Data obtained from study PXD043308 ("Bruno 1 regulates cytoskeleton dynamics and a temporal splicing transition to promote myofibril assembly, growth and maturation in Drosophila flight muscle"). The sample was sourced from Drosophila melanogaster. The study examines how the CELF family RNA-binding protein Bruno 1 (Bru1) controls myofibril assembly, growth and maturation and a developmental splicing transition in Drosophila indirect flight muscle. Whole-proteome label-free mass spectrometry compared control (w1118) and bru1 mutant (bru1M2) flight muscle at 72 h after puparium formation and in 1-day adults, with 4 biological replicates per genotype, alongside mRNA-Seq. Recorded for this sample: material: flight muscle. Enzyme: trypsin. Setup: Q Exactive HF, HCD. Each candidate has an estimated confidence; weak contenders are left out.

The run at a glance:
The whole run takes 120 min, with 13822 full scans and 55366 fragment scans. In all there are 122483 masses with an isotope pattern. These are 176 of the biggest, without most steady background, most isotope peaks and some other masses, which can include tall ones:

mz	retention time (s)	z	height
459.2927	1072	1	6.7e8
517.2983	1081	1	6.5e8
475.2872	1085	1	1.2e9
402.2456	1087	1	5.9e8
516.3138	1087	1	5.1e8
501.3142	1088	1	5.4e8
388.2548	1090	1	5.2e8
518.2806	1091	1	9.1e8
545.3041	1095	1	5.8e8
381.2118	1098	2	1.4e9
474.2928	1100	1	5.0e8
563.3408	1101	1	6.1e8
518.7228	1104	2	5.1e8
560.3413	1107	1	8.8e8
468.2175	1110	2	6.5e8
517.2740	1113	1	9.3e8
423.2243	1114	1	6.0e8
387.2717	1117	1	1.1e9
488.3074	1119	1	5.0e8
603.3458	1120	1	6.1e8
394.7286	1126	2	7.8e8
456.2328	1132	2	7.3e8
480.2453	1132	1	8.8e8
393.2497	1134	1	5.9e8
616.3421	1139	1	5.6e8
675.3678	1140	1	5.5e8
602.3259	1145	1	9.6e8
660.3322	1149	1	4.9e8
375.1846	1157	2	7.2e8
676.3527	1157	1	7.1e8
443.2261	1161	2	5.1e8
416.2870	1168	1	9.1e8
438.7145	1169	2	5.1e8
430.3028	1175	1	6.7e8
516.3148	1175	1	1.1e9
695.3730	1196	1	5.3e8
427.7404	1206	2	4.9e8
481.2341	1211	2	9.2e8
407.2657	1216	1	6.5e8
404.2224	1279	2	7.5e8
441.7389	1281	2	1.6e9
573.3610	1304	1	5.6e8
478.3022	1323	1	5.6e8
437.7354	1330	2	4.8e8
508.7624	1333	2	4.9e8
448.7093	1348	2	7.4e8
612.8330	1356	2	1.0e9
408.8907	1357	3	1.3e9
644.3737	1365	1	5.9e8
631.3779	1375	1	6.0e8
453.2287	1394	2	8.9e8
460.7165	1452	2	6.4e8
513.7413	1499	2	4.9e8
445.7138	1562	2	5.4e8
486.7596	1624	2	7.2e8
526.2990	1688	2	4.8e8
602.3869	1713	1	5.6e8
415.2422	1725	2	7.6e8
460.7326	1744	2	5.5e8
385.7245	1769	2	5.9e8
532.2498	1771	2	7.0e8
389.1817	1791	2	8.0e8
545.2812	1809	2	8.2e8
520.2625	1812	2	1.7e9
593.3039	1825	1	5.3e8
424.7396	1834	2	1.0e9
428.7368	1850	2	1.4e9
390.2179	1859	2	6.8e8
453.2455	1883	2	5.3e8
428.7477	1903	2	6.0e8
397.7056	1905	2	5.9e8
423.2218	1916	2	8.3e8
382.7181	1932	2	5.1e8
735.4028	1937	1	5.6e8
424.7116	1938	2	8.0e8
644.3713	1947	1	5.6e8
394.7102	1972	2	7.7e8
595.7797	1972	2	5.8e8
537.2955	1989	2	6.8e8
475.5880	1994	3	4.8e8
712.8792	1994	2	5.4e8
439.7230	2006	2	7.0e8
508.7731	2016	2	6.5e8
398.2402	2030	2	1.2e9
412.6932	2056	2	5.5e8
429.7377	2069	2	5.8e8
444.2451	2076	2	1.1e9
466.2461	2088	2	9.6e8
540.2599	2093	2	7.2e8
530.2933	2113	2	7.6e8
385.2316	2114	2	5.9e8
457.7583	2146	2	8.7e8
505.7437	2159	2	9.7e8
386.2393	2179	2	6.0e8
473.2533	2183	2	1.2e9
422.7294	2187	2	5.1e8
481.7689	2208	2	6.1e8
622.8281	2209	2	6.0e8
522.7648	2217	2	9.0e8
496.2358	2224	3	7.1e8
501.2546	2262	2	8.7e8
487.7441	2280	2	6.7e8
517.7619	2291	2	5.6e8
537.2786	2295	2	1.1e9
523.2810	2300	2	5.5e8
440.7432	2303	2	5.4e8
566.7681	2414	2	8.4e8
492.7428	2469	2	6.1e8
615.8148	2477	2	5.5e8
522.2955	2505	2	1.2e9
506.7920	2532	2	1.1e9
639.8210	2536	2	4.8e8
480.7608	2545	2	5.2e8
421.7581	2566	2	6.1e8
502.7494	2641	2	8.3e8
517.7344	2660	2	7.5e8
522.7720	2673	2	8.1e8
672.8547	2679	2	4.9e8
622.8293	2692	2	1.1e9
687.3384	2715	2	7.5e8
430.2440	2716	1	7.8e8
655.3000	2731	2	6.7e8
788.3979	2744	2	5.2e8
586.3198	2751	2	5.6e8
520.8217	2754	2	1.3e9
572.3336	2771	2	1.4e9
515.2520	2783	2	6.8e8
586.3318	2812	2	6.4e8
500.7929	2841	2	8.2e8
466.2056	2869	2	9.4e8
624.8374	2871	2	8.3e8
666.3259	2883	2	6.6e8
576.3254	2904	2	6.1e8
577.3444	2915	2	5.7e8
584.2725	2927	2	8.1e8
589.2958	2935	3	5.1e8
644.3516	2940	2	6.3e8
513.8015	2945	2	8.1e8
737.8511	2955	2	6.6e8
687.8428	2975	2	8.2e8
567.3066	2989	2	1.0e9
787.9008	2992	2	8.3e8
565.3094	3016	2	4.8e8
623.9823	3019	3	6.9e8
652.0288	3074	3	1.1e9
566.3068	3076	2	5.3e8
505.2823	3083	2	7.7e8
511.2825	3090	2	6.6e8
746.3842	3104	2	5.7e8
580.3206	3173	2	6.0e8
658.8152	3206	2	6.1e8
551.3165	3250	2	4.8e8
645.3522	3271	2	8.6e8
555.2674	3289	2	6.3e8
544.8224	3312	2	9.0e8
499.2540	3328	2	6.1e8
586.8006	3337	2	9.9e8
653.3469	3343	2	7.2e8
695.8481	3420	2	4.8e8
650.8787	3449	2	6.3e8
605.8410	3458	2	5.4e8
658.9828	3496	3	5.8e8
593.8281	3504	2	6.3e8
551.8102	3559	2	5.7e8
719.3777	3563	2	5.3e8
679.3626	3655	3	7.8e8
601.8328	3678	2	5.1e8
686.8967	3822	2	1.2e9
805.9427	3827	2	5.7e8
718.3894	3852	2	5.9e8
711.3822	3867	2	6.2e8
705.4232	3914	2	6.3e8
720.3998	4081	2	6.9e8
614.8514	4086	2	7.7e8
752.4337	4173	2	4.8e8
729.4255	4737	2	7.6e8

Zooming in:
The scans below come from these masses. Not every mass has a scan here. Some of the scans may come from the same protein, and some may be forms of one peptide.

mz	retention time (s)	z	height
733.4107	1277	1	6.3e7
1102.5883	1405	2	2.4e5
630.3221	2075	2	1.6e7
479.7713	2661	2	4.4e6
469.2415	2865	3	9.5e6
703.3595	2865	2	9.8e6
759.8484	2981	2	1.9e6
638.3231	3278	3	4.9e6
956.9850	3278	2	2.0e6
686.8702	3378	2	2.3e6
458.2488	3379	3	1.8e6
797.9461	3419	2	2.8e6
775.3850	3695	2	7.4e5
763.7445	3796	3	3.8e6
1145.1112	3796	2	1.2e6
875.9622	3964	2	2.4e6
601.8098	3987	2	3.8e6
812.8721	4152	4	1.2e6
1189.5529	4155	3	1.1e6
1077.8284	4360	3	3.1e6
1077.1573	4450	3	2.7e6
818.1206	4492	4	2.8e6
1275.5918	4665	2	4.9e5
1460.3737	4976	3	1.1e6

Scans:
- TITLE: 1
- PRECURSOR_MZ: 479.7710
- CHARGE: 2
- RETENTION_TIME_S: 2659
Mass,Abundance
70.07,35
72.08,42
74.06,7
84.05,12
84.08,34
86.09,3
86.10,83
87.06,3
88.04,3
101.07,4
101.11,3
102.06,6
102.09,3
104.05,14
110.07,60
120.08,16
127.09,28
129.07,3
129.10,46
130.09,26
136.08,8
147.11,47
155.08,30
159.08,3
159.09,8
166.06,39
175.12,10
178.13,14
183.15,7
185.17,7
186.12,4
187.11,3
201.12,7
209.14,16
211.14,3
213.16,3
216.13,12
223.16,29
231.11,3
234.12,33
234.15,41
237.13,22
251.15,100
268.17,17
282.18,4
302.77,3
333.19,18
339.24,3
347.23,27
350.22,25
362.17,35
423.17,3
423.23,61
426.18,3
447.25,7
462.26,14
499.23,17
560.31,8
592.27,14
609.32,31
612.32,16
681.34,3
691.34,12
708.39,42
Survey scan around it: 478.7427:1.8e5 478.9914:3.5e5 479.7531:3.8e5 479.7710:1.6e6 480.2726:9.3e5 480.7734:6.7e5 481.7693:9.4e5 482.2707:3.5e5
Candidates:
1. LHVFDISK, very high, 99%
Protein: 3-hydroxyisobutyrate dehydrogenase, mitochondrial (Hibadh, Q9V8M5)
Peak annotations: {"Imm-V": 72.08, "Imm-K-NH3": 84.08, "Imm-L/I": 86.10, "Imm-D": 88.04, "Imm-K": 101.11, "Imm-H": 110.07, "Imm-F": 120.08, "y1-H2O": 129.10, "y1-NH3": 130.09, "y1": 147.11, "internal IS": 201.12, "internal HV-CO": 209.14, "y2-H2O": 216.13, "a2": 223.16, "y2": 234.15, "internal HV": 237.13, "b2": 251.15, "y3": 347.23, "b3": 350.22, "internal VFD": 362.17, "y7++": 423.23, "y4": 462.26, "internal HVFD": 499.23, "y5": 609.32, "b5": 612.32, "y6": 708.39}

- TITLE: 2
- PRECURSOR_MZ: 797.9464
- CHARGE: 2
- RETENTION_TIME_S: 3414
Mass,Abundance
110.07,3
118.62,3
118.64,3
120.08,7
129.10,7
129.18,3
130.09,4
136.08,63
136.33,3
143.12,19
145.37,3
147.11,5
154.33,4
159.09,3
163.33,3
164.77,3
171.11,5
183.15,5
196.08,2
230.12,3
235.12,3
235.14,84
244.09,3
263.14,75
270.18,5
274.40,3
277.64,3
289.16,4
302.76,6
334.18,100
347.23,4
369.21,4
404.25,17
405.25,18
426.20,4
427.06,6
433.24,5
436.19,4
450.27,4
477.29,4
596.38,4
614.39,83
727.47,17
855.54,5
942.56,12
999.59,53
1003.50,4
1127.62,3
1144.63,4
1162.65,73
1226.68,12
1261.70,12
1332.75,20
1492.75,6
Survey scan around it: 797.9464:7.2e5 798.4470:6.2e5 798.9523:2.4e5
Candidates:
1. YVAVYGSQLPIGTVK, very high, 99%
Protein: IP20606p (CG33228-RA, B3DNG1)
Peak annotations: {"y1-H2O": 129.10, "y1-NH3": 130.09, "Imm-Y": 136.08, "internal VA-CO": 143.12, "y1": 147.11, "internal VA": 171.11, "a2": 235.14, "b2": 263.14, "internal VAV": 270.18, "b3": 334.18, "y3": 347.23, "internal PIGT": 369.21, "y4": 404.25, "a4": 405.25, "b4": 433.24, "internal YGSQ": 436.19, "y6-H2O": 596.38, "y6": 614.39, "y7": 727.47, "y8": 855.54, "y9": 942.56, "y10": 999.59, "y11-H2O": 1144.63, "y11": 1162.65, "y12": 1261.70, "y13": 1332.75}

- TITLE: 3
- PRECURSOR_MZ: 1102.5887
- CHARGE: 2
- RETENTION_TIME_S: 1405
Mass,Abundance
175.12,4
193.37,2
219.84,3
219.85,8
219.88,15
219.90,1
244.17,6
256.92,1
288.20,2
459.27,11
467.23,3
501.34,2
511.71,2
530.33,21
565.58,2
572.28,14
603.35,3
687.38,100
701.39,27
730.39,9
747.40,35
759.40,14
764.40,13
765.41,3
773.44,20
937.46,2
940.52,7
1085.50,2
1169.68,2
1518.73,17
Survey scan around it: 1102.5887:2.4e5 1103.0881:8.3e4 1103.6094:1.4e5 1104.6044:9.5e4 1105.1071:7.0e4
Candidates: none found

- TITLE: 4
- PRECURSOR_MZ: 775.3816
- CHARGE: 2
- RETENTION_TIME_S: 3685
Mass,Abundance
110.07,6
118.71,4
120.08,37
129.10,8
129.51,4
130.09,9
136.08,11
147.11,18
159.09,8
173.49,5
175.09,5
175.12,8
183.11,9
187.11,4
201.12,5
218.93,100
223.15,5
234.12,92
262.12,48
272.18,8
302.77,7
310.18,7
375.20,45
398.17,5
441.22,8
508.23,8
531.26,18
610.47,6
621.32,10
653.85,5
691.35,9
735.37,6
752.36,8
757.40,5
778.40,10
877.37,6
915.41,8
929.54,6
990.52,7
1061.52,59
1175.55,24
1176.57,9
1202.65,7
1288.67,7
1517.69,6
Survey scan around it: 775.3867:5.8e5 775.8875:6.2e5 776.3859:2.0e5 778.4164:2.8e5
Candidates:
1. NFLNPWSHIMYK, very high, 99%
Protein: IP20606p (CG33228-RA, B3DNG1)
Peak annotations: {"Imm-H": 110.07, "Imm-F": 120.08, "y1-H2O": 129.10, "y1-NH3": 130.09, "Imm-Y": 136.08, "y1": 147.11, "Imm-W": 159.09, "a2": 234.12, "b2": 262.12, "y2": 310.18, "b3": 375.20, "y3": 441.22, "internal PWSH": 508.23, "y8++": 531.26, "internal PWSHI": 621.32, "y5": 691.35, "y6": 778.40, "y8": 1061.52, "y9": 1175.55}

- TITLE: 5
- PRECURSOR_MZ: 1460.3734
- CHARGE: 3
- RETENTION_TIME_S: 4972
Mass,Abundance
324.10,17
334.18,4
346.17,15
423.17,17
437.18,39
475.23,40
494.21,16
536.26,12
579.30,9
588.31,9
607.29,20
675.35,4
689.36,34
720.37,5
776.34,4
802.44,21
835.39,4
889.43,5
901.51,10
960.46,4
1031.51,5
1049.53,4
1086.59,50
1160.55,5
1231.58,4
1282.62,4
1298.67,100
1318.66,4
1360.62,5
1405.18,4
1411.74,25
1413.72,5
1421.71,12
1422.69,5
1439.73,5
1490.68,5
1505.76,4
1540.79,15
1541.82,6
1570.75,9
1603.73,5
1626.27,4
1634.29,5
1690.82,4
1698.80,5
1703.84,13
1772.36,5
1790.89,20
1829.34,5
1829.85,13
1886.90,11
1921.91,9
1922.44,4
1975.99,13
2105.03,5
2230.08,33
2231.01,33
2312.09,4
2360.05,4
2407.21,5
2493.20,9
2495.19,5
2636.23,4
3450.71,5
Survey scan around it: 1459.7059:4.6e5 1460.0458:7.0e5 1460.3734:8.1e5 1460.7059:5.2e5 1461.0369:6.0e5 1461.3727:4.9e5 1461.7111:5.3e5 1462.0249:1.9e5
Candidates:
1. LC[+57.0215]YVALDFEQEMATAASSSSLEK[+57.0215]SYELPDGQVITIGNER, high, 85%
Protein: Actin-5C (Act5C, P10987) (or a close relative)
Peak annotations: {"internal C[+57.0215]Y": 324.10, "internal YVA": 334.18, "internal C[+57.0215]YV": 423.17, "b3": 437.18, "y4": 475.23, "internal C[+57.0215]YVA": 494.21, "b4": 536.26, "a5": 579.30, "y5": 588.31, "b5": 607.29, "y6": 689.36, "b6": 720.37, "y7": 802.44, "b7": 835.39, "y8": 901.51, "y10": 1086.59, "y12": 1298.67, "y26++": 1405.18, "y13": 1411.74, "y14": 1540.79, "y29++": 1570.75, "y30-NH3++": 1626.27, "y31-NH3++": 1690.82, "y15": 1703.84, "y16": 1790.89, "y34++": 1886.90, "y35++": 1922.44, "y17": 1975.99, "y18": 2105.03}

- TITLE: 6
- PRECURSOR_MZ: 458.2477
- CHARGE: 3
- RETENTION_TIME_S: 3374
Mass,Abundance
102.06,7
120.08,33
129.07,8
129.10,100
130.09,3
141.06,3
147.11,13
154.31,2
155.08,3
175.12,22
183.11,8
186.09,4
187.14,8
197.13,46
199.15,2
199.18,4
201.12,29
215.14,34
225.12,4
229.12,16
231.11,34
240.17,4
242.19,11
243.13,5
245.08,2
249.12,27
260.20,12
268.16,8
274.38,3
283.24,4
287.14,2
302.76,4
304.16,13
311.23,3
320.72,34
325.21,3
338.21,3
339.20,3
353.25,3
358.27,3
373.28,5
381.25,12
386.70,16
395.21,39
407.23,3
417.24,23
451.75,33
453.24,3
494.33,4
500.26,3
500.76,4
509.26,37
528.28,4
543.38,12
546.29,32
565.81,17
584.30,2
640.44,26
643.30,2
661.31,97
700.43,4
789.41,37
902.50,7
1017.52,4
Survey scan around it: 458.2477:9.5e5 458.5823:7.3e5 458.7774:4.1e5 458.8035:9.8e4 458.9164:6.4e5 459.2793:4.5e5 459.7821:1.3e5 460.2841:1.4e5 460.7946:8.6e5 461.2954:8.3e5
Candidates:
1. ELLDLKDELER, very high, 99%
Protein: Mitochondrial ribosomal protein L48, isoform A (mRpL48, Q9VQ35)
Peak annotations: {"a1": 102.06, "y1": 175.12, "internal LD-CO": 201.12, "a2": 215.14, "b2-H2O": 225.12, "internal LD": 229.12, "internal LK": 242.19, "b2": 243.13, "internal DE": 245.08, "y2-NH3": 287.14, "y2": 304.16, "b3-H2O": 338.21, "y6-NH3++": 386.70, "y6++": 395.21, "y3": 417.24, "y7++": 451.75, "b4-H2O": 453.24, "y8-H2O++": 500.26, "y8++": 509.26, "y4-H2O": 528.28, "y4": 546.29, "y9++": 565.81, "y5-H2O": 643.30, "y5": 661.31, "y6": 789.41, "y7": 902.50, "y8": 1017.52}

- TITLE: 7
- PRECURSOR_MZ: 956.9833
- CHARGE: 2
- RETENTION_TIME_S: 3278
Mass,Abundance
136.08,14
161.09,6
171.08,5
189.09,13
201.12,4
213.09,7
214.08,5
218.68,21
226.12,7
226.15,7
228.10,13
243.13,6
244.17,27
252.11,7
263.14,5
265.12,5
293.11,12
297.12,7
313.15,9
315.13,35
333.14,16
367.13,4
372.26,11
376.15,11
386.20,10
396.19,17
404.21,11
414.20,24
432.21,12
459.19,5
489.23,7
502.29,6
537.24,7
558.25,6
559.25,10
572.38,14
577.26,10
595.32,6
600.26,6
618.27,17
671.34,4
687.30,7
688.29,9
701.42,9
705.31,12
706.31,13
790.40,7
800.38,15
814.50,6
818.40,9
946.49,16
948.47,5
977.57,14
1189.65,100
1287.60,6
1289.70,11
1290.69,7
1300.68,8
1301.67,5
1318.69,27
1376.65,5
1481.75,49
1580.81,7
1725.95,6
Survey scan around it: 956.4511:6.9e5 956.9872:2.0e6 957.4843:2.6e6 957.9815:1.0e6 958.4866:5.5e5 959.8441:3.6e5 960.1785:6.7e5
Candidates:
1. TSGSVYEPDYLESLKPK, very high, 99%
Protein: Mitochondrial ribosomal protein L48, isoform A (mRpL48, Q9VQ35)
Peak annotations: {"Imm-Y": 136.08, "a2": 161.09, "b2-H2O": 171.08, "b2": 189.09, "internal SL": 201.12, "internal PD": 213.09, "y2-H2O": 226.15, "b3-H2O": 228.10, "internal LE": 243.13, "y2": 244.17, "internal VY": 263.14, "internal YE-CO": 265.12, "internal YE": 293.11, "b4-H2O": 315.13, "b4": 333.14, "y3": 372.26, "internal PDY": 376.15, "a5": 404.21, "b5-H2O": 414.20, "b5": 432.21, "internal VYEP": 489.23, "y5": 572.38, "b6-H2O": 577.26, "y10++": 595.32, "internal PDYLE": 618.27, "y6": 701.42, "internal PDYLES": 705.31, "b7-H2O": 706.31, "y7": 814.50, "prec-NH3++": 948.47, "y8": 977.57, "y10": 1189.65, "y11-H2O": 1300.68, "y11-NH3": 1301.67, "y11": 1318.69, "y12": 1481.75, "y13": 1580.81}

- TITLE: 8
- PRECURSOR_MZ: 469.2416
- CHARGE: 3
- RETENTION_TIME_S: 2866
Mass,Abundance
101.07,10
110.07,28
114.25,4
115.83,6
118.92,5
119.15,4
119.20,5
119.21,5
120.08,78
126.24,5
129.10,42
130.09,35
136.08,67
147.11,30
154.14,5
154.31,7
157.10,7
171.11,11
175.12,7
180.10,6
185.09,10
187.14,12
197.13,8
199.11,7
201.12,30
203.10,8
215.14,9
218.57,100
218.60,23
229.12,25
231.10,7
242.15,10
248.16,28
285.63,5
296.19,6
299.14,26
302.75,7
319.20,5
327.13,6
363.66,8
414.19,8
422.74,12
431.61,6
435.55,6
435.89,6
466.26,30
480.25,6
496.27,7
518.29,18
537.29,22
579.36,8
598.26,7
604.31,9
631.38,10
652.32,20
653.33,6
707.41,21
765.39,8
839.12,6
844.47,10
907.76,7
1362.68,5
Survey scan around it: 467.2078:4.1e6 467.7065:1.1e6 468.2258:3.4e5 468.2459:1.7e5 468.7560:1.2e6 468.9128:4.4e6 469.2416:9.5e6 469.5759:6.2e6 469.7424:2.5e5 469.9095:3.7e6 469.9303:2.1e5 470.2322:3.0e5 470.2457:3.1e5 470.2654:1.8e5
Candidates:
1. TPSEFHQLFATK, very high, 99%
Protein: IP20606p (CG33228-RA, B3DNG1)
Peak annotations: {"Imm-Q": 101.07, "Imm-H": 110.07, "Imm-F": 120.08, "y1-H2O": 129.10, "y1-NH3": 130.09, "y1": 147.11, "a2": 171.11, "b2": 199.11, "y2": 248.16, "y3": 319.20, "b7++": 414.19, "y7++": 422.74, "y8++": 496.27, "y5": 579.36, "internal PSEFH": 598.26, "y10++": 604.31, "y6": 707.41, "y7": 844.47}

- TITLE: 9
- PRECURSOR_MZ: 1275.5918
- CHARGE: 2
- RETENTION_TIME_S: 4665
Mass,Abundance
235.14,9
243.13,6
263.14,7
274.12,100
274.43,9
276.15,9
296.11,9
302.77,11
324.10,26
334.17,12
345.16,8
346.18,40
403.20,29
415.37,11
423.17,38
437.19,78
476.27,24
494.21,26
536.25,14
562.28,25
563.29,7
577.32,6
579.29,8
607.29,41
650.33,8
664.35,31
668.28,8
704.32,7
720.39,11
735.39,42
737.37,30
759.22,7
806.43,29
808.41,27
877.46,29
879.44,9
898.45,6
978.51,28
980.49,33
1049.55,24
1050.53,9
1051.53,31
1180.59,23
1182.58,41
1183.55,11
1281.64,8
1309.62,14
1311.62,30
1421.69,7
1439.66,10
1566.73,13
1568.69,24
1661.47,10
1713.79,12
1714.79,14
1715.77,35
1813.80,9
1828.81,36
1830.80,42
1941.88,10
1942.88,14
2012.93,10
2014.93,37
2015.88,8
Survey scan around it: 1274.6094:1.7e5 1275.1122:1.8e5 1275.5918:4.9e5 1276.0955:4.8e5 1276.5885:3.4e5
Against scan 5, this peptide measures about 1828.93 Da lighter. Recurring here: that scan's b3, b4, b5 and b6.
Candidates:
1. LC[+57.0215]YVALDFEQEMATAASSSSLEK, very high, 99%
Protein: Actin-5C (Act5C, P10987) (or a close relative)
Peak annotations: {"internal YV-CO": 235.14, "internal LE": 243.13, "internal YV": 263.14, "b2": 274.12, "y2": 276.15, "internal C[+57.0215]Y-CO": 296.11, "internal C[+57.0215]Y": 324.10, "internal YVA": 334.17, "internal C[+57.0215]YV": 423.17, "b3": 437.19, "y4": 476.27, "internal C[+57.0215]YVA": 494.21, "b4": 536.25, "y5": 563.29, "b5": 607.29, "y6": 650.33, "b6": 720.39, "y7": 737.37, "y8": 808.41, "y9": 879.44, "y10": 980.49, "y11": 1051.53, "y12": 1182.58, "y13": 1311.62, "y14": 1439.66, "y15": 1568.69, "y16": 1715.77, "b16": 1813.80, "y17": 1830.80, "y19": 2014.93}

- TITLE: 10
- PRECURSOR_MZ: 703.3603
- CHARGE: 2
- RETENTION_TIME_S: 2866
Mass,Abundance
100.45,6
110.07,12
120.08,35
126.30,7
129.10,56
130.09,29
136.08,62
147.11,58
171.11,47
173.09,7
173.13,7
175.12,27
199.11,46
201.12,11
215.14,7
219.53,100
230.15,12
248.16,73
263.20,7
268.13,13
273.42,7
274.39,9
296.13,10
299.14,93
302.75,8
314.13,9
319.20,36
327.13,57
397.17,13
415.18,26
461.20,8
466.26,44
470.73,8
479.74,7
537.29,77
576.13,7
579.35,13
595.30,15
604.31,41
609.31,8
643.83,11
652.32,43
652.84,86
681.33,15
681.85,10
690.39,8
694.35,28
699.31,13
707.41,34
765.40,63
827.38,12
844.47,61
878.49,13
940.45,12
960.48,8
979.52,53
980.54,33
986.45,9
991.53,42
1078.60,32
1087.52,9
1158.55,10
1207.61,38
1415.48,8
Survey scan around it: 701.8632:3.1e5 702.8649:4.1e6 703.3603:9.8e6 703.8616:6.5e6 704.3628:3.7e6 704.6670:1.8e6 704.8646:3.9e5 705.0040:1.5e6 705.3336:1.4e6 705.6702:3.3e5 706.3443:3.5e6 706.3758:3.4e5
The same neutral mass as scan 8, in a different charge state and at about the same time. The peaks in common include scan 8's b2, y1, y2, y3, y5, y6, y7 and y10++.
Candidates:
1. TPSEFHQLFATK, very high, 99%
Protein: IP20606p (CG33228-RA, B3DNG1)
Peak annotations: {"Imm-H": 110.07, "Imm-F": 120.08, "y1-H2O": 129.10, "y1-NH3": 130.09, "y1": 147.11, "a2": 171.11, "internal AT": 173.09, "b2": 199.11, "y2-H2O": 230.15, "y2": 248.16, "b3-H2O": 268.13, "internal PSE-H2O": 296.13, "internal PSE": 314.13, "y3": 319.20, "b4-H2O": 397.17, "b4": 415.18, "internal PSEF": 461.20, "b8++": 470.73, "y5": 579.35, "y10-H2O++": 595.30, "y10++": 604.31, "y11-H2O++": 643.83, "y11++": 652.84, "prec-H2O++": 694.35, "b6": 699.31, "y6": 707.41, "y7": 844.47, "b8": 940.45, "y8": 991.53, "b9": 1087.52, "b10": 1158.55, "y10": 1207.61}
Probable second peptide in the scan: YYVTIIDAPGHR (2+), giving y1 175.12, b2 327.13, y5 537.29, y6 652.32, y7 765.40, y10 1078.60

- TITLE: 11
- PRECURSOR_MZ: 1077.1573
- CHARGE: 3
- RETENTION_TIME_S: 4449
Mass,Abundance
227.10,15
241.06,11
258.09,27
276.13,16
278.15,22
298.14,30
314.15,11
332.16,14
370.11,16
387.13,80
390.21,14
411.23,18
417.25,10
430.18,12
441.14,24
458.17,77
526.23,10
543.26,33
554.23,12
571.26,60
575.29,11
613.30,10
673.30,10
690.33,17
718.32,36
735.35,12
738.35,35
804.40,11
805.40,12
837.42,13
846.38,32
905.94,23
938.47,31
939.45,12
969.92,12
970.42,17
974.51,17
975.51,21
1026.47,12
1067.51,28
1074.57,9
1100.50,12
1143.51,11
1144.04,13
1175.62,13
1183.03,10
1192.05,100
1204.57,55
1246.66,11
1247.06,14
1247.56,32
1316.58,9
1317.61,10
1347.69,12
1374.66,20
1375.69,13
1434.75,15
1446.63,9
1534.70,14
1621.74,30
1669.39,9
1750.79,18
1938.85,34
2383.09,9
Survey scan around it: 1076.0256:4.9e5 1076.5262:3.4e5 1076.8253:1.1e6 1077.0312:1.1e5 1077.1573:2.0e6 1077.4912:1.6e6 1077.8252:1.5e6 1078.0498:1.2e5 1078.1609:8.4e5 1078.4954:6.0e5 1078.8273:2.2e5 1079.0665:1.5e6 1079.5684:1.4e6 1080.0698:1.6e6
Candidates:
1. C[+57.0215]PEALFQPSFLGM[+15.9949]EAC[+57.0215]GIHET[-18.0106]TYNSIMK, very low, 15%
2. C[+57.0215]PEALFQPSFLGM[+15.9949]EAC[+57.0215]GIHETT[-18.0106]YNSIMK, very low, 15%
3. C[+57.0215]PEALFQPSFLGM[+15.9949]EAC[+57.0215]GIHETTYNS[-18.0106]IMK, very low, 5%
Protein: Actin-5C (Act5C, P10987), if the peptide is right
Peak annotations, assuming the first: {"b2": 258.09, "y2": 278.15, "internal PEA": 298.14, "internal PSF-H2O": 314.15, "internal PSF": 332.16, "b3": 387.13, "internal PEAL": 411.23, "a4": 430.18, "b4": 458.17, "a5": 543.26, "b5": 571.26, "y5-NH3": 575.29, "a6": 690.33, "b6": 718.32, "y6-NH3": 738.35, "b7": 846.38, "y8": 939.45, "y17++": 970.42, "y19++": 1100.50, "y22-H2O++": 1247.56}

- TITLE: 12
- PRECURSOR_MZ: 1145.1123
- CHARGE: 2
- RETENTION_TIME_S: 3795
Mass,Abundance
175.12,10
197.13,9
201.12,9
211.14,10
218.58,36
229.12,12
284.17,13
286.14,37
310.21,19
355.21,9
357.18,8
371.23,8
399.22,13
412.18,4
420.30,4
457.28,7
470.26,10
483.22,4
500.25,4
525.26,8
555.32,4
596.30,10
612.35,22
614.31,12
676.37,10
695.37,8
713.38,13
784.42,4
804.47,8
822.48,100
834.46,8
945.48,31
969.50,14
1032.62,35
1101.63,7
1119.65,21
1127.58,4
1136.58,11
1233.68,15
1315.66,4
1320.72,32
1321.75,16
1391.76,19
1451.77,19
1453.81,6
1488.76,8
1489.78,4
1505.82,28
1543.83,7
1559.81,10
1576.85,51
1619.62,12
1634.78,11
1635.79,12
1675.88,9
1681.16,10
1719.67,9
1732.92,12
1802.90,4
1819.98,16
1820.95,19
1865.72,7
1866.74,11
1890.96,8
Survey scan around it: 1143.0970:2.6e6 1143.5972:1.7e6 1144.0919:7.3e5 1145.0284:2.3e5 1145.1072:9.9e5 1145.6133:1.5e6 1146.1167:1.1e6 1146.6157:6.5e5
Candidates:
1. DLGLASGVANASNSPIPLGSLAHK, very high, 99%
Protein: 3-hydroxyisobutyrate dehydrogenase, mitochondrial (Hibadh, Q9V8M5)
Peak annotations: {"a2": 201.12, "internal PI": 211.14, "b2": 229.12, "y2": 284.17, "b3": 286.14, "y3": 355.21, "a4": 371.23, "b4": 399.22, "b5": 470.26, "y5": 555.32, "b7-H2O": 596.30, "y6": 612.35, "b7": 614.31, "b8-H2O": 695.37, "b8": 713.38, "b9": 784.42, "y8-H2O": 804.47, "y8": 822.48, "b11": 969.50, "y10": 1032.62, "y11-H2O": 1101.63, "y11": 1119.65, "prec-NH3++": 1136.58, "y12": 1233.68, "y13": 1320.72, "y14": 1391.76, "y15-NH3": 1488.76, "y15": 1505.82, "y16-NH3": 1559.81, "y16": 1576.85, "y17": 1675.88, "y18": 1732.92, "y19": 1819.98}

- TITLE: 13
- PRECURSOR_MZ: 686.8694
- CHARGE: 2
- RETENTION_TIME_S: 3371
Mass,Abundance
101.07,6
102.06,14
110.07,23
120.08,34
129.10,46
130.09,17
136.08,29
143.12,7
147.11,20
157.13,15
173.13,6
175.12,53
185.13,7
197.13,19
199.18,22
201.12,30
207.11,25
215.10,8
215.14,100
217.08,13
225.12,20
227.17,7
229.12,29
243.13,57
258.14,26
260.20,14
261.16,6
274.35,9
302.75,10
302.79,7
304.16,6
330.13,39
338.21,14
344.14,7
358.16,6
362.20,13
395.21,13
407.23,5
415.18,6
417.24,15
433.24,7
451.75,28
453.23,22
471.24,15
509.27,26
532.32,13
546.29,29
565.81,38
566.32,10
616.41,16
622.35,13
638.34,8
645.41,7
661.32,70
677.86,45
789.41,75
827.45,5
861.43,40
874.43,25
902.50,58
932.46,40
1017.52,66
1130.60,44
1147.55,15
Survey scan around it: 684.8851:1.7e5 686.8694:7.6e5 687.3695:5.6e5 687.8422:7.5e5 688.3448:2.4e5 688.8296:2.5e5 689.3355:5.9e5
Same neutral mass as scan 6, at another charge and at about the same time. Recurring here: that scan's y5, y6, y6++, y7, y7++, y8, y8++ and y9++.
Candidates:
1. ELLDLKDELER, very high, 99%
Protein: Mitochondrial ribosomal protein L48, isoform A (mRpL48, Q9VQ35)
Peak annotations: {"a1": 102.06, "y1": 175.12, "internal LL-CO": 199.18, "internal LD-CO": 201.12, "a2": 215.14, "b2-H2O": 225.12, "internal LL": 227.17, "internal LD": 229.12, "b2": 243.13, "y2": 304.16, "b3-H2O": 338.21, "internal DEL": 358.16, "y6++": 395.21, "y3": 417.24, "y7++": 451.75, "b4-H2O": 453.23, "b4": 471.24, "y8++": 509.27, "y4": 546.29, "y9++": 565.81, "b5-H2O": 566.32, "y10++": 622.35, "y5": 661.32, "prec-H2O++": 677.86, "y6": 789.41, "b7": 827.45, "y7": 902.50, "y8": 1017.52, "y9": 1130.60}
Probable second peptide in the scan: VDDLAAELDASQK (2+), giving y1 147.11, b2 215.10, b3 330.13, y3 362.20, y4 433.24, y8 861.43, y9 932.46

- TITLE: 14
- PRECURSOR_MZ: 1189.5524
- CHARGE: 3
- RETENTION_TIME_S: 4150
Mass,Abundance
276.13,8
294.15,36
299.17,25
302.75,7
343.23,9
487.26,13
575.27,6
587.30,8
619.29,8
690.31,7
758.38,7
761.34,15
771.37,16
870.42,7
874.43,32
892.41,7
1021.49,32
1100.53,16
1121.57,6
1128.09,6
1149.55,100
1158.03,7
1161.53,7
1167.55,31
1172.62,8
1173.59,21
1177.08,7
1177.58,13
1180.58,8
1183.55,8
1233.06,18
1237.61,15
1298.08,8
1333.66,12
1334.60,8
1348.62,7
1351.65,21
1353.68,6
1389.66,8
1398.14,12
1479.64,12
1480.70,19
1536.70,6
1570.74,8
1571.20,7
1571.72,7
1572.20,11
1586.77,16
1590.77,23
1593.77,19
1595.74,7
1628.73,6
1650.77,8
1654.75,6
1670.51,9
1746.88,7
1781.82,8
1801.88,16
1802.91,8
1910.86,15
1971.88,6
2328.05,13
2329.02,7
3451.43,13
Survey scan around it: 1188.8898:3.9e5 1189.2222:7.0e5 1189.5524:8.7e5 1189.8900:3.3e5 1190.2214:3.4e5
Candidates:
1. FRC[+57.0215]PEALFQPSFLGM[+15.9949]EAC[+57.0215]GIHETTYNSIM[+15.9949]K, high, 90%
Protein: Actin-5C (Act5C, P10987)
Peak annotations: {"internal FQ": 276.13, "y2": 294.15, "y3-CH4SO": 343.23, "b9++": 575.27, "b5": 690.31, "b6": 761.34, "y6": 771.37, "b7": 874.43, "b8": 1021.49, "b9": 1149.55, "prec-H2O+++": 1183.55, "b21++": 1233.06, "b11": 1333.66, "b12": 1480.70, "b27-H2O++": 1571.72, "b27-NH3++": 1572.20, "b13": 1593.77, "b28-NH3++": 1628.73, "b20": 2328.05}

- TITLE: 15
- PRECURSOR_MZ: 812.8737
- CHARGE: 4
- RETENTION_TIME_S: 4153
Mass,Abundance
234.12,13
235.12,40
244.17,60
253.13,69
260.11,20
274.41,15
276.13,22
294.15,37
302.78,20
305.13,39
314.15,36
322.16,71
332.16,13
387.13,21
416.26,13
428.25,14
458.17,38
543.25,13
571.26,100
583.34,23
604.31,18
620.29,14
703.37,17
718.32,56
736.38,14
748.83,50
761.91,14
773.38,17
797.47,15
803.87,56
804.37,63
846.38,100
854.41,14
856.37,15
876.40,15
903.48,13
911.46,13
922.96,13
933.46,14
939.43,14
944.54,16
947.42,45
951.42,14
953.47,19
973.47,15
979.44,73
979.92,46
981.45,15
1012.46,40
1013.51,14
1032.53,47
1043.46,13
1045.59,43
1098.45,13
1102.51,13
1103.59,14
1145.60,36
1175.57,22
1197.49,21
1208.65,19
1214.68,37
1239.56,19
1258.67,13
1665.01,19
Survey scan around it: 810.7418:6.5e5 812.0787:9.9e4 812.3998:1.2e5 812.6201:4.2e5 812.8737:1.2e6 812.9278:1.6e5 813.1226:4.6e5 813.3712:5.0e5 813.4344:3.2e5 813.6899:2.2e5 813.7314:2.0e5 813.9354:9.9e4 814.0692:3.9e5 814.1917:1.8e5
Candidates:
1. C[+57.0215]PEALFQPSFLGMEAC[+57.0215]GIHETTYNSIM[+15.9949]K at M+1, high, 90%
Protein: Actin-5C (Act5C, P10987)
Peak annotations: {"y2": 294.15, "internal PSF-H2O": 314.15, "internal PSF": 332.16, "b3": 387.13, "b4": 458.17, "y9-NH3++": 543.25, "b5": 571.26, "y10++": 620.29, "b6": 718.32, "b7": 846.38, "y7-H2O": 854.41, "y15-H2O++": 876.40, "y8": 973.47, "y17++": 979.44, "b9-H2O": 1012.46, "y9": 1102.51, "y10-CH4SO": 1175.57, "y10": 1239.56}

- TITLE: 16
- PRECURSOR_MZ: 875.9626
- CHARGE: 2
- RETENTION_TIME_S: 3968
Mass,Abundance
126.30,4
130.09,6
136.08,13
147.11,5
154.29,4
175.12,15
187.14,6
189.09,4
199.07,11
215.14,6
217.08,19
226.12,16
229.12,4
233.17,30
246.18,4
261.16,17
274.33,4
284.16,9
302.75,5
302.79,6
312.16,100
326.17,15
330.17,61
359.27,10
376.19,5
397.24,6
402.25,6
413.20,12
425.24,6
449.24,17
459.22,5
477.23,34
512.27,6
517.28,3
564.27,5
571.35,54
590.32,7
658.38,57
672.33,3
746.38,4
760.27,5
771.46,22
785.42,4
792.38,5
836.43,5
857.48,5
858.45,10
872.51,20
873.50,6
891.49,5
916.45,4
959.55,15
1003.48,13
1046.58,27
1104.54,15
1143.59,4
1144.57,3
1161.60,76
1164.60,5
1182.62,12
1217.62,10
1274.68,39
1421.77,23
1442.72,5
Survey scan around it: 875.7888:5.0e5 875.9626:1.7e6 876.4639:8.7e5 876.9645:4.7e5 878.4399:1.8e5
Candidates:
1. DTIFIDSSTISPDLVK, very high, 99%
Protein: 3-hydroxyisobutyrate dehydrogenase, mitochondrial (Hibadh, Q9V8M5)
Peak annotations: {"y1-NH3": 130.09, "y1": 147.11, "internal TI-CO": 187.14, "a2": 189.09, "b2-H2O": 199.07, "internal TI": 215.14, "b2": 217.08, "internal ID": 229.12, "internal IF-CO": 233.17, "y2": 246.18, "internal IF": 261.16, "b3-H2O": 312.16, "internal PDL": 326.17, "b3": 330.17, "y3": 359.27, "internal FID": 376.19, "internal ISPD": 413.20, "internal PDLV": 425.24, "a4": 449.24, "b4-H2O": 459.22, "b4": 477.23, "y5": 571.35, "b5": 590.32, "y6": 658.38, "y7": 771.46, "b7": 792.38, "y8": 872.51, "y9": 959.55, "y10": 1046.58, "y11-H2O": 1143.59, "y11-NH3": 1144.57, "y11": 1161.60, "y12": 1274.68, "y13": 1421.77}

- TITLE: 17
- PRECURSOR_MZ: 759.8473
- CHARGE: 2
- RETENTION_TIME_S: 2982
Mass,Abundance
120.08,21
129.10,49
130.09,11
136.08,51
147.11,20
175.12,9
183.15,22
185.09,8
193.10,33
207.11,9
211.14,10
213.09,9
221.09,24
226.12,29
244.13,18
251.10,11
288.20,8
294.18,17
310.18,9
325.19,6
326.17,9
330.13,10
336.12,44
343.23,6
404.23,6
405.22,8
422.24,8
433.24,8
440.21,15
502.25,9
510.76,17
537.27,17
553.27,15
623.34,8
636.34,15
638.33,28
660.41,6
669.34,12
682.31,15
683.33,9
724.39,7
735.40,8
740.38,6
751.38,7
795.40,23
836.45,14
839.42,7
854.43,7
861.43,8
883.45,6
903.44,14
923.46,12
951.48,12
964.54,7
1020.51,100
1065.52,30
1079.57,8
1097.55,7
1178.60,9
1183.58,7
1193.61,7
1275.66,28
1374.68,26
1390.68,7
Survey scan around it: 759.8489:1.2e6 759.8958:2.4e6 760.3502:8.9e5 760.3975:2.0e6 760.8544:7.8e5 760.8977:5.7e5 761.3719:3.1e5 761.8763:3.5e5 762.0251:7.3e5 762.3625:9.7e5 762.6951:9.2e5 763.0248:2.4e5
Candidates:
1. GYDYPQLESYQR, very high, 99%
Protein: Mitochondrial ribosomal protein L48, isoform A (mRpL48, Q9VQ35)
Peak annotations: {"Imm-Y": 136.08, "y1": 175.12, "a2": 193.10, "b2": 221.09, "b3": 336.12, "y8-NH3++": 502.25, "y8++": 510.76, "y4": 553.27, "y5": 682.31, "y6": 795.40, "y7": 923.46, "y8": 1020.51, "y9": 1183.58}

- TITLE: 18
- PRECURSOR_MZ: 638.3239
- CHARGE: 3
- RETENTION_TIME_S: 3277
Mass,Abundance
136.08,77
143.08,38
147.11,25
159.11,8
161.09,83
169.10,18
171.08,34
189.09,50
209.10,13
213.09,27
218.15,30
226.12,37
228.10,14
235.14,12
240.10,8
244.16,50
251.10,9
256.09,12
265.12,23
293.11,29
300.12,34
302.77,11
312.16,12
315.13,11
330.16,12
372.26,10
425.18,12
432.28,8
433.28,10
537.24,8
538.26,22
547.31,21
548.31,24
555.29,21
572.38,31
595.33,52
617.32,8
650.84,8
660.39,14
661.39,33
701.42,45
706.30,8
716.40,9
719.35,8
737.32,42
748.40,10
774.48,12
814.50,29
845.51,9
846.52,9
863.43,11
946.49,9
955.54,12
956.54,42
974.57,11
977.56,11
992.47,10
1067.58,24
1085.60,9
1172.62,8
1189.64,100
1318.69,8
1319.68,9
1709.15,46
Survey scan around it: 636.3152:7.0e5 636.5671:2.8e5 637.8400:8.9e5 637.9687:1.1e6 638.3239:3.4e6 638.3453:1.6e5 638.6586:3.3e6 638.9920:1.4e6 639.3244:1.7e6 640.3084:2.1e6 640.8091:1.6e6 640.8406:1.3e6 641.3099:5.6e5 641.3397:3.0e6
Same neutral mass as scan 7, at another charge and at about the same time. The peaks in common include scan 7's y3, y5, y6, y7, y8, y10, y10++ and y11.
Candidates:
1. TSGSVYEPDYLESLKPK, very high, 99%
Protein: Mitochondrial ribosomal protein L48, isoform A (mRpL48, Q9VQ35)
Peak annotations: {"Imm-Y": 136.08, "y1": 147.11, "a2": 161.09, "b2-H2O": 171.08, "b2": 189.09, "internal PD": 213.09, "b3-H2O": 228.10, "y2": 244.16, "internal YE-CO": 265.12, "internal YE": 293.11, "b4-H2O": 315.13, "y3": 372.26, "y5": 572.38, "y10++": 595.33, "y11-H2O++": 650.84, "y6": 701.42, "b7-H2O": 706.30, "y7": 814.50, "y8": 977.56, "y10-NH3": 1172.62, "y10": 1189.64, "y11": 1318.69}

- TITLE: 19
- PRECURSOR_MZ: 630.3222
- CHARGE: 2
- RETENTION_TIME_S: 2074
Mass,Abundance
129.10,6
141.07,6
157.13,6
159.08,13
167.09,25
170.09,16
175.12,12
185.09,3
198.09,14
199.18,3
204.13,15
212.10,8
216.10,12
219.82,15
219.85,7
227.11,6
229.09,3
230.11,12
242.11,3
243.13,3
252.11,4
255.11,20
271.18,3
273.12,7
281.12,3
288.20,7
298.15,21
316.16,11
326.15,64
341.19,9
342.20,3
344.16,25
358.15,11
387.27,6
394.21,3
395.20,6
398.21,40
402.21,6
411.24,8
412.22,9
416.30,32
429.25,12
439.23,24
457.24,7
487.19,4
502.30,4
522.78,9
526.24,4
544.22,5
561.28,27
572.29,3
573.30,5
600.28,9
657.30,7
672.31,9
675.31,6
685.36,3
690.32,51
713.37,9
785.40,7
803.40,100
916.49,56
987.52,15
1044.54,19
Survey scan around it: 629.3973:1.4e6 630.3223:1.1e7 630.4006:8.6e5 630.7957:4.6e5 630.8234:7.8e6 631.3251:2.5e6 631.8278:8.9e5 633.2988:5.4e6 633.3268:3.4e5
Candidates:
1. QSQLQTTPNSR, low, 45%
Protein: RING-type E3 ubiquitin transferase (BG:DS00810.1, Q7KT86), if the peptide is right
Peak annotations: {"y1": 175.12, "b2-H2O": 198.09, "internal PN": 212.10, "b2": 216.10, "internal QT": 230.11, "a3": 316.16, "b3-H2O": 326.15, "b3": 344.16, "y7++": 402.21, "a4": 429.25, "b4-H2O": 439.23, "b4": 457.24, "y9++": 522.78, "y7-H2O": 785.40, "y7": 803.40, "y8": 916.49, "y9": 1044.54}

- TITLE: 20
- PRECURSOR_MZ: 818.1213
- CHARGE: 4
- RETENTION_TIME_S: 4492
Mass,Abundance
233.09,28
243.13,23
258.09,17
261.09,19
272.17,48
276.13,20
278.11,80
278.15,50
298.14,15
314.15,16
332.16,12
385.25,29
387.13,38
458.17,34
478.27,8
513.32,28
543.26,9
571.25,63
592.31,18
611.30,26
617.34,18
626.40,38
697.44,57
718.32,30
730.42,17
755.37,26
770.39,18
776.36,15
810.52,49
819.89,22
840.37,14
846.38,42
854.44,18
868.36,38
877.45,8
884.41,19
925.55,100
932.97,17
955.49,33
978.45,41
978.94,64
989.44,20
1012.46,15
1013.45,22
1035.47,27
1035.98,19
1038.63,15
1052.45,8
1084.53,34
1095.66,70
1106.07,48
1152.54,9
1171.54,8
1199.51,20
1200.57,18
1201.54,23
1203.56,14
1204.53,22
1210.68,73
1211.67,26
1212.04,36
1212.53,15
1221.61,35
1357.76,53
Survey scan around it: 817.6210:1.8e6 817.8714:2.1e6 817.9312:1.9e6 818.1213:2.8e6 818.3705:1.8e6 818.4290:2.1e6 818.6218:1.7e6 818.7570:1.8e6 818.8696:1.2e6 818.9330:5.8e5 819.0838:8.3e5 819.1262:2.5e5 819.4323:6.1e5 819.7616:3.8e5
Candidates: unassigned

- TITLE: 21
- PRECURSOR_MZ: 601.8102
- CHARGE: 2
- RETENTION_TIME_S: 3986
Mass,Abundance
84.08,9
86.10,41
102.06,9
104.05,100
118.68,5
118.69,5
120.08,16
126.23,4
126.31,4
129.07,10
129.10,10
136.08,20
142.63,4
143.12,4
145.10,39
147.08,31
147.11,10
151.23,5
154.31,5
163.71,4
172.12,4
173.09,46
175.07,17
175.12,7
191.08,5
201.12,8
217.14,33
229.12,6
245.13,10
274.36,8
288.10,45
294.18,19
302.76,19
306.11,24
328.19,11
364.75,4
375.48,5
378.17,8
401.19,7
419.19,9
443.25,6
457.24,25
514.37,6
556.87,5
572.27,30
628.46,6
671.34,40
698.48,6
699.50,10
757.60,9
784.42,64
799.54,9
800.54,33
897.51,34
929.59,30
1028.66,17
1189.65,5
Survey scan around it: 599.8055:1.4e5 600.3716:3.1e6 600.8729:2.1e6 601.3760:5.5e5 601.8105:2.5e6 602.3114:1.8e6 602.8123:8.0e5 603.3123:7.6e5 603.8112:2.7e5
Candidates:
1. SSMLLVDYFK, very high, 99%
Protein: IP20606p (CG33228-RA, B3DNG1)
Peak annotations: {"Imm-K-NH3": 84.08, "Imm-L/I": 86.10, "Imm-M": 104.05, "Imm-F": 120.08, "y1-H2O": 129.10, "Imm-Y": 136.08, "a2": 147.08, "y1": 147.11, "b2": 175.07, "internal ML-CO": 217.14, "internal ML": 245.13, "b3-H2O": 288.10, "y2": 294.18, "b3": 306.11, "internal LVD": 328.19, "internal VDY": 378.17, "b4-H2O": 401.19, "b4": 419.19, "y3": 457.24, "y4": 572.27, "y5": 671.34, "y6": 784.42, "y7": 897.51}

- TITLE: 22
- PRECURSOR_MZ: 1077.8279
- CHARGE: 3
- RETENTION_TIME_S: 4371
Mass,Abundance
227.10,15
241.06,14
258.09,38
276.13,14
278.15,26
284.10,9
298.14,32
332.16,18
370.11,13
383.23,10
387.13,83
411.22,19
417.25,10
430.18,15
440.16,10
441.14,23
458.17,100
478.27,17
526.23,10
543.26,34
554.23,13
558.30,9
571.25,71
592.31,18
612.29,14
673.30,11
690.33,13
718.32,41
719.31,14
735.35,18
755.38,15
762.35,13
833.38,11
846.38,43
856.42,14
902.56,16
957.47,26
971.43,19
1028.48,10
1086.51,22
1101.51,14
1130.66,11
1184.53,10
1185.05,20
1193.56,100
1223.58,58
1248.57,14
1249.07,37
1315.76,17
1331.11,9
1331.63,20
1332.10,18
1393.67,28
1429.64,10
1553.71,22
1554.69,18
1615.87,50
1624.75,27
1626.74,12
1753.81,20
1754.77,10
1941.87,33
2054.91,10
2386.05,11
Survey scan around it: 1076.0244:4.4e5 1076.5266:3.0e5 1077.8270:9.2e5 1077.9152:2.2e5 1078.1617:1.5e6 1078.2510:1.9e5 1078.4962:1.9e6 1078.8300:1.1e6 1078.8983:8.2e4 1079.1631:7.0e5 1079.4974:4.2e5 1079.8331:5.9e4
Candidates:
1. C[+57.0215]PEALFQPSFLGMEAC[+57.0215]GIHETTYNSIMK, very high, 99%
Protein: Actin-5C (Act5C, P10987)
Peak annotations: {"internal PE": 227.10, "b2": 258.09, "internal FQ": 276.13, "y2": 278.15, "internal PEA": 298.14, "internal PSF": 332.16, "b3": 387.13, "internal PEAL": 411.22, "a4": 430.18, "b4-H2O": 440.16, "b4": 458.17, "y4": 478.27, "a5": 543.26, "internal PEALF": 558.30, "b5": 571.25, "y5": 592.31, "y10++": 612.29, "a6": 690.33, "b6": 718.32, "y6": 755.38, "b7": 846.38, "y7": 856.42, "y8": 957.47, "y17++": 971.43, "y9": 1086.51, "y19++": 1101.51, "y21-H2O++": 1184.53, "y21++": 1193.56, "y10": 1223.58, "y22-H2O++": 1248.57, "y22-NH3++": 1249.07, "y23++": 1331.11, "y23++ M+1": 1331.63, "y12": 1393.67, "y13": 1553.71, "y14": 1624.75, "y17": 1941.87}

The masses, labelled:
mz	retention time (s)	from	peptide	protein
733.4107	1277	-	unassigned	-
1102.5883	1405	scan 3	unassigned	-
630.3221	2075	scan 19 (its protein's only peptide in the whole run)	QSQLQTTPNSR (only a guess)	RING-type E3 ubiquitin transferase (Q7KT86), if the peptide is right (rests on one peptide)
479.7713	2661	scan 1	LHVFDISK	Hibadh
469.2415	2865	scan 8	TPSEFHQLFATK	IP20606p (B3DNG1)
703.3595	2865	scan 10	TPSEFHQLFATK	IP20606p (B3DNG1)
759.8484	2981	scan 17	GYDYPQLESYQR	mRpL48
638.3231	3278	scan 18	TSGSVYEPDYLESLKPK	mRpL48
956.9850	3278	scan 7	TSGSVYEPDYLESLKPK	mRpL48
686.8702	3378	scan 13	ELLDLKDELER	mRpL48
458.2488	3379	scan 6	ELLDLKDELER	mRpL48
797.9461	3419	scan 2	YVAVYGSQLPIGTVK	IP20606p (B3DNG1)
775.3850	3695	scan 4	NFLNPWSHIMYK	IP20606p (B3DNG1)
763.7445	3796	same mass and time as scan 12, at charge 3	DLGLASGVANASNSPIPLGSLAHK	Hibadh
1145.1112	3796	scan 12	DLGLASGVANASNSPIPLGSLAHK	Hibadh
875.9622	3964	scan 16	DTIFIDSSTISPDLVK	Hibadh
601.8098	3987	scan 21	SSMLLVDYFK	IP20606p (B3DNG1)
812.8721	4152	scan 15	C[+57.0215]PEALFQPSFLGMEAC[+57.0215]GIHETTYNSIM[+15.9949]K at M+1	Act5C
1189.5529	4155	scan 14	FRC[+57.0215]PEALFQPSFLGM[+15.9949]EAC[+57.0215]GIHETTYNSIM[+15.9949]K	Act5C
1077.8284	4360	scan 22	C[+57.0215]PEALFQPSFLGMEAC[+57.0215]GIHETTYNSIMK	Act5C
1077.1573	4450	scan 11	C[+57.0215]PEALFQPSFLGM[+15.9949]EAC[+57.0215]GIHET[-18.0106]TYNSIMK (only a guess)	Act5C, if the peptide is right
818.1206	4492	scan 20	unassigned	-
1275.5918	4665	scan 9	LC[+57.0215]YVALDFEQEMATAASSSSLEK	Act5C (or a close relative)
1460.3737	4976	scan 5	LC[+57.0215]YVALDFEQEMATAASSSSLEK[+57.0215]SYELPDGQVITIGNER	Act5C (or a close relative)

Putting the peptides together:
- Scans 1, 12 and 16: 3 peptides of 3-hydroxyisobutyrate dehydrogenase, mitochondrial (Hibadh, Q9V8M5). These scans cover residues 54-61, 113-128 and 272-295 of its 324 residues.
- Scans 2, 4, 8, 10 and 21: 4 peptides of IP20606p (CG33228-RA, B3DNG1). These scans cover residues 151-165, 178-189 and 194-215 of its 218 residues.
- Scans 5, 9, 14, 15 and 22: 4 peptides of Actin-5C (Act5C, P10987). These scans cover residues 217-285 of its 376 residues. 2 of the peptides could also come from a close relative. Scan 11 may belong here too.
- Scans 6, 7, 13, 17 and 18: 3 peptides of Mitochondrial ribosomal protein L48, isoform A (mRpL48, Q9VQ35). These scans cover residues 26-42, 55-66 and 161-171 of its 181 residues.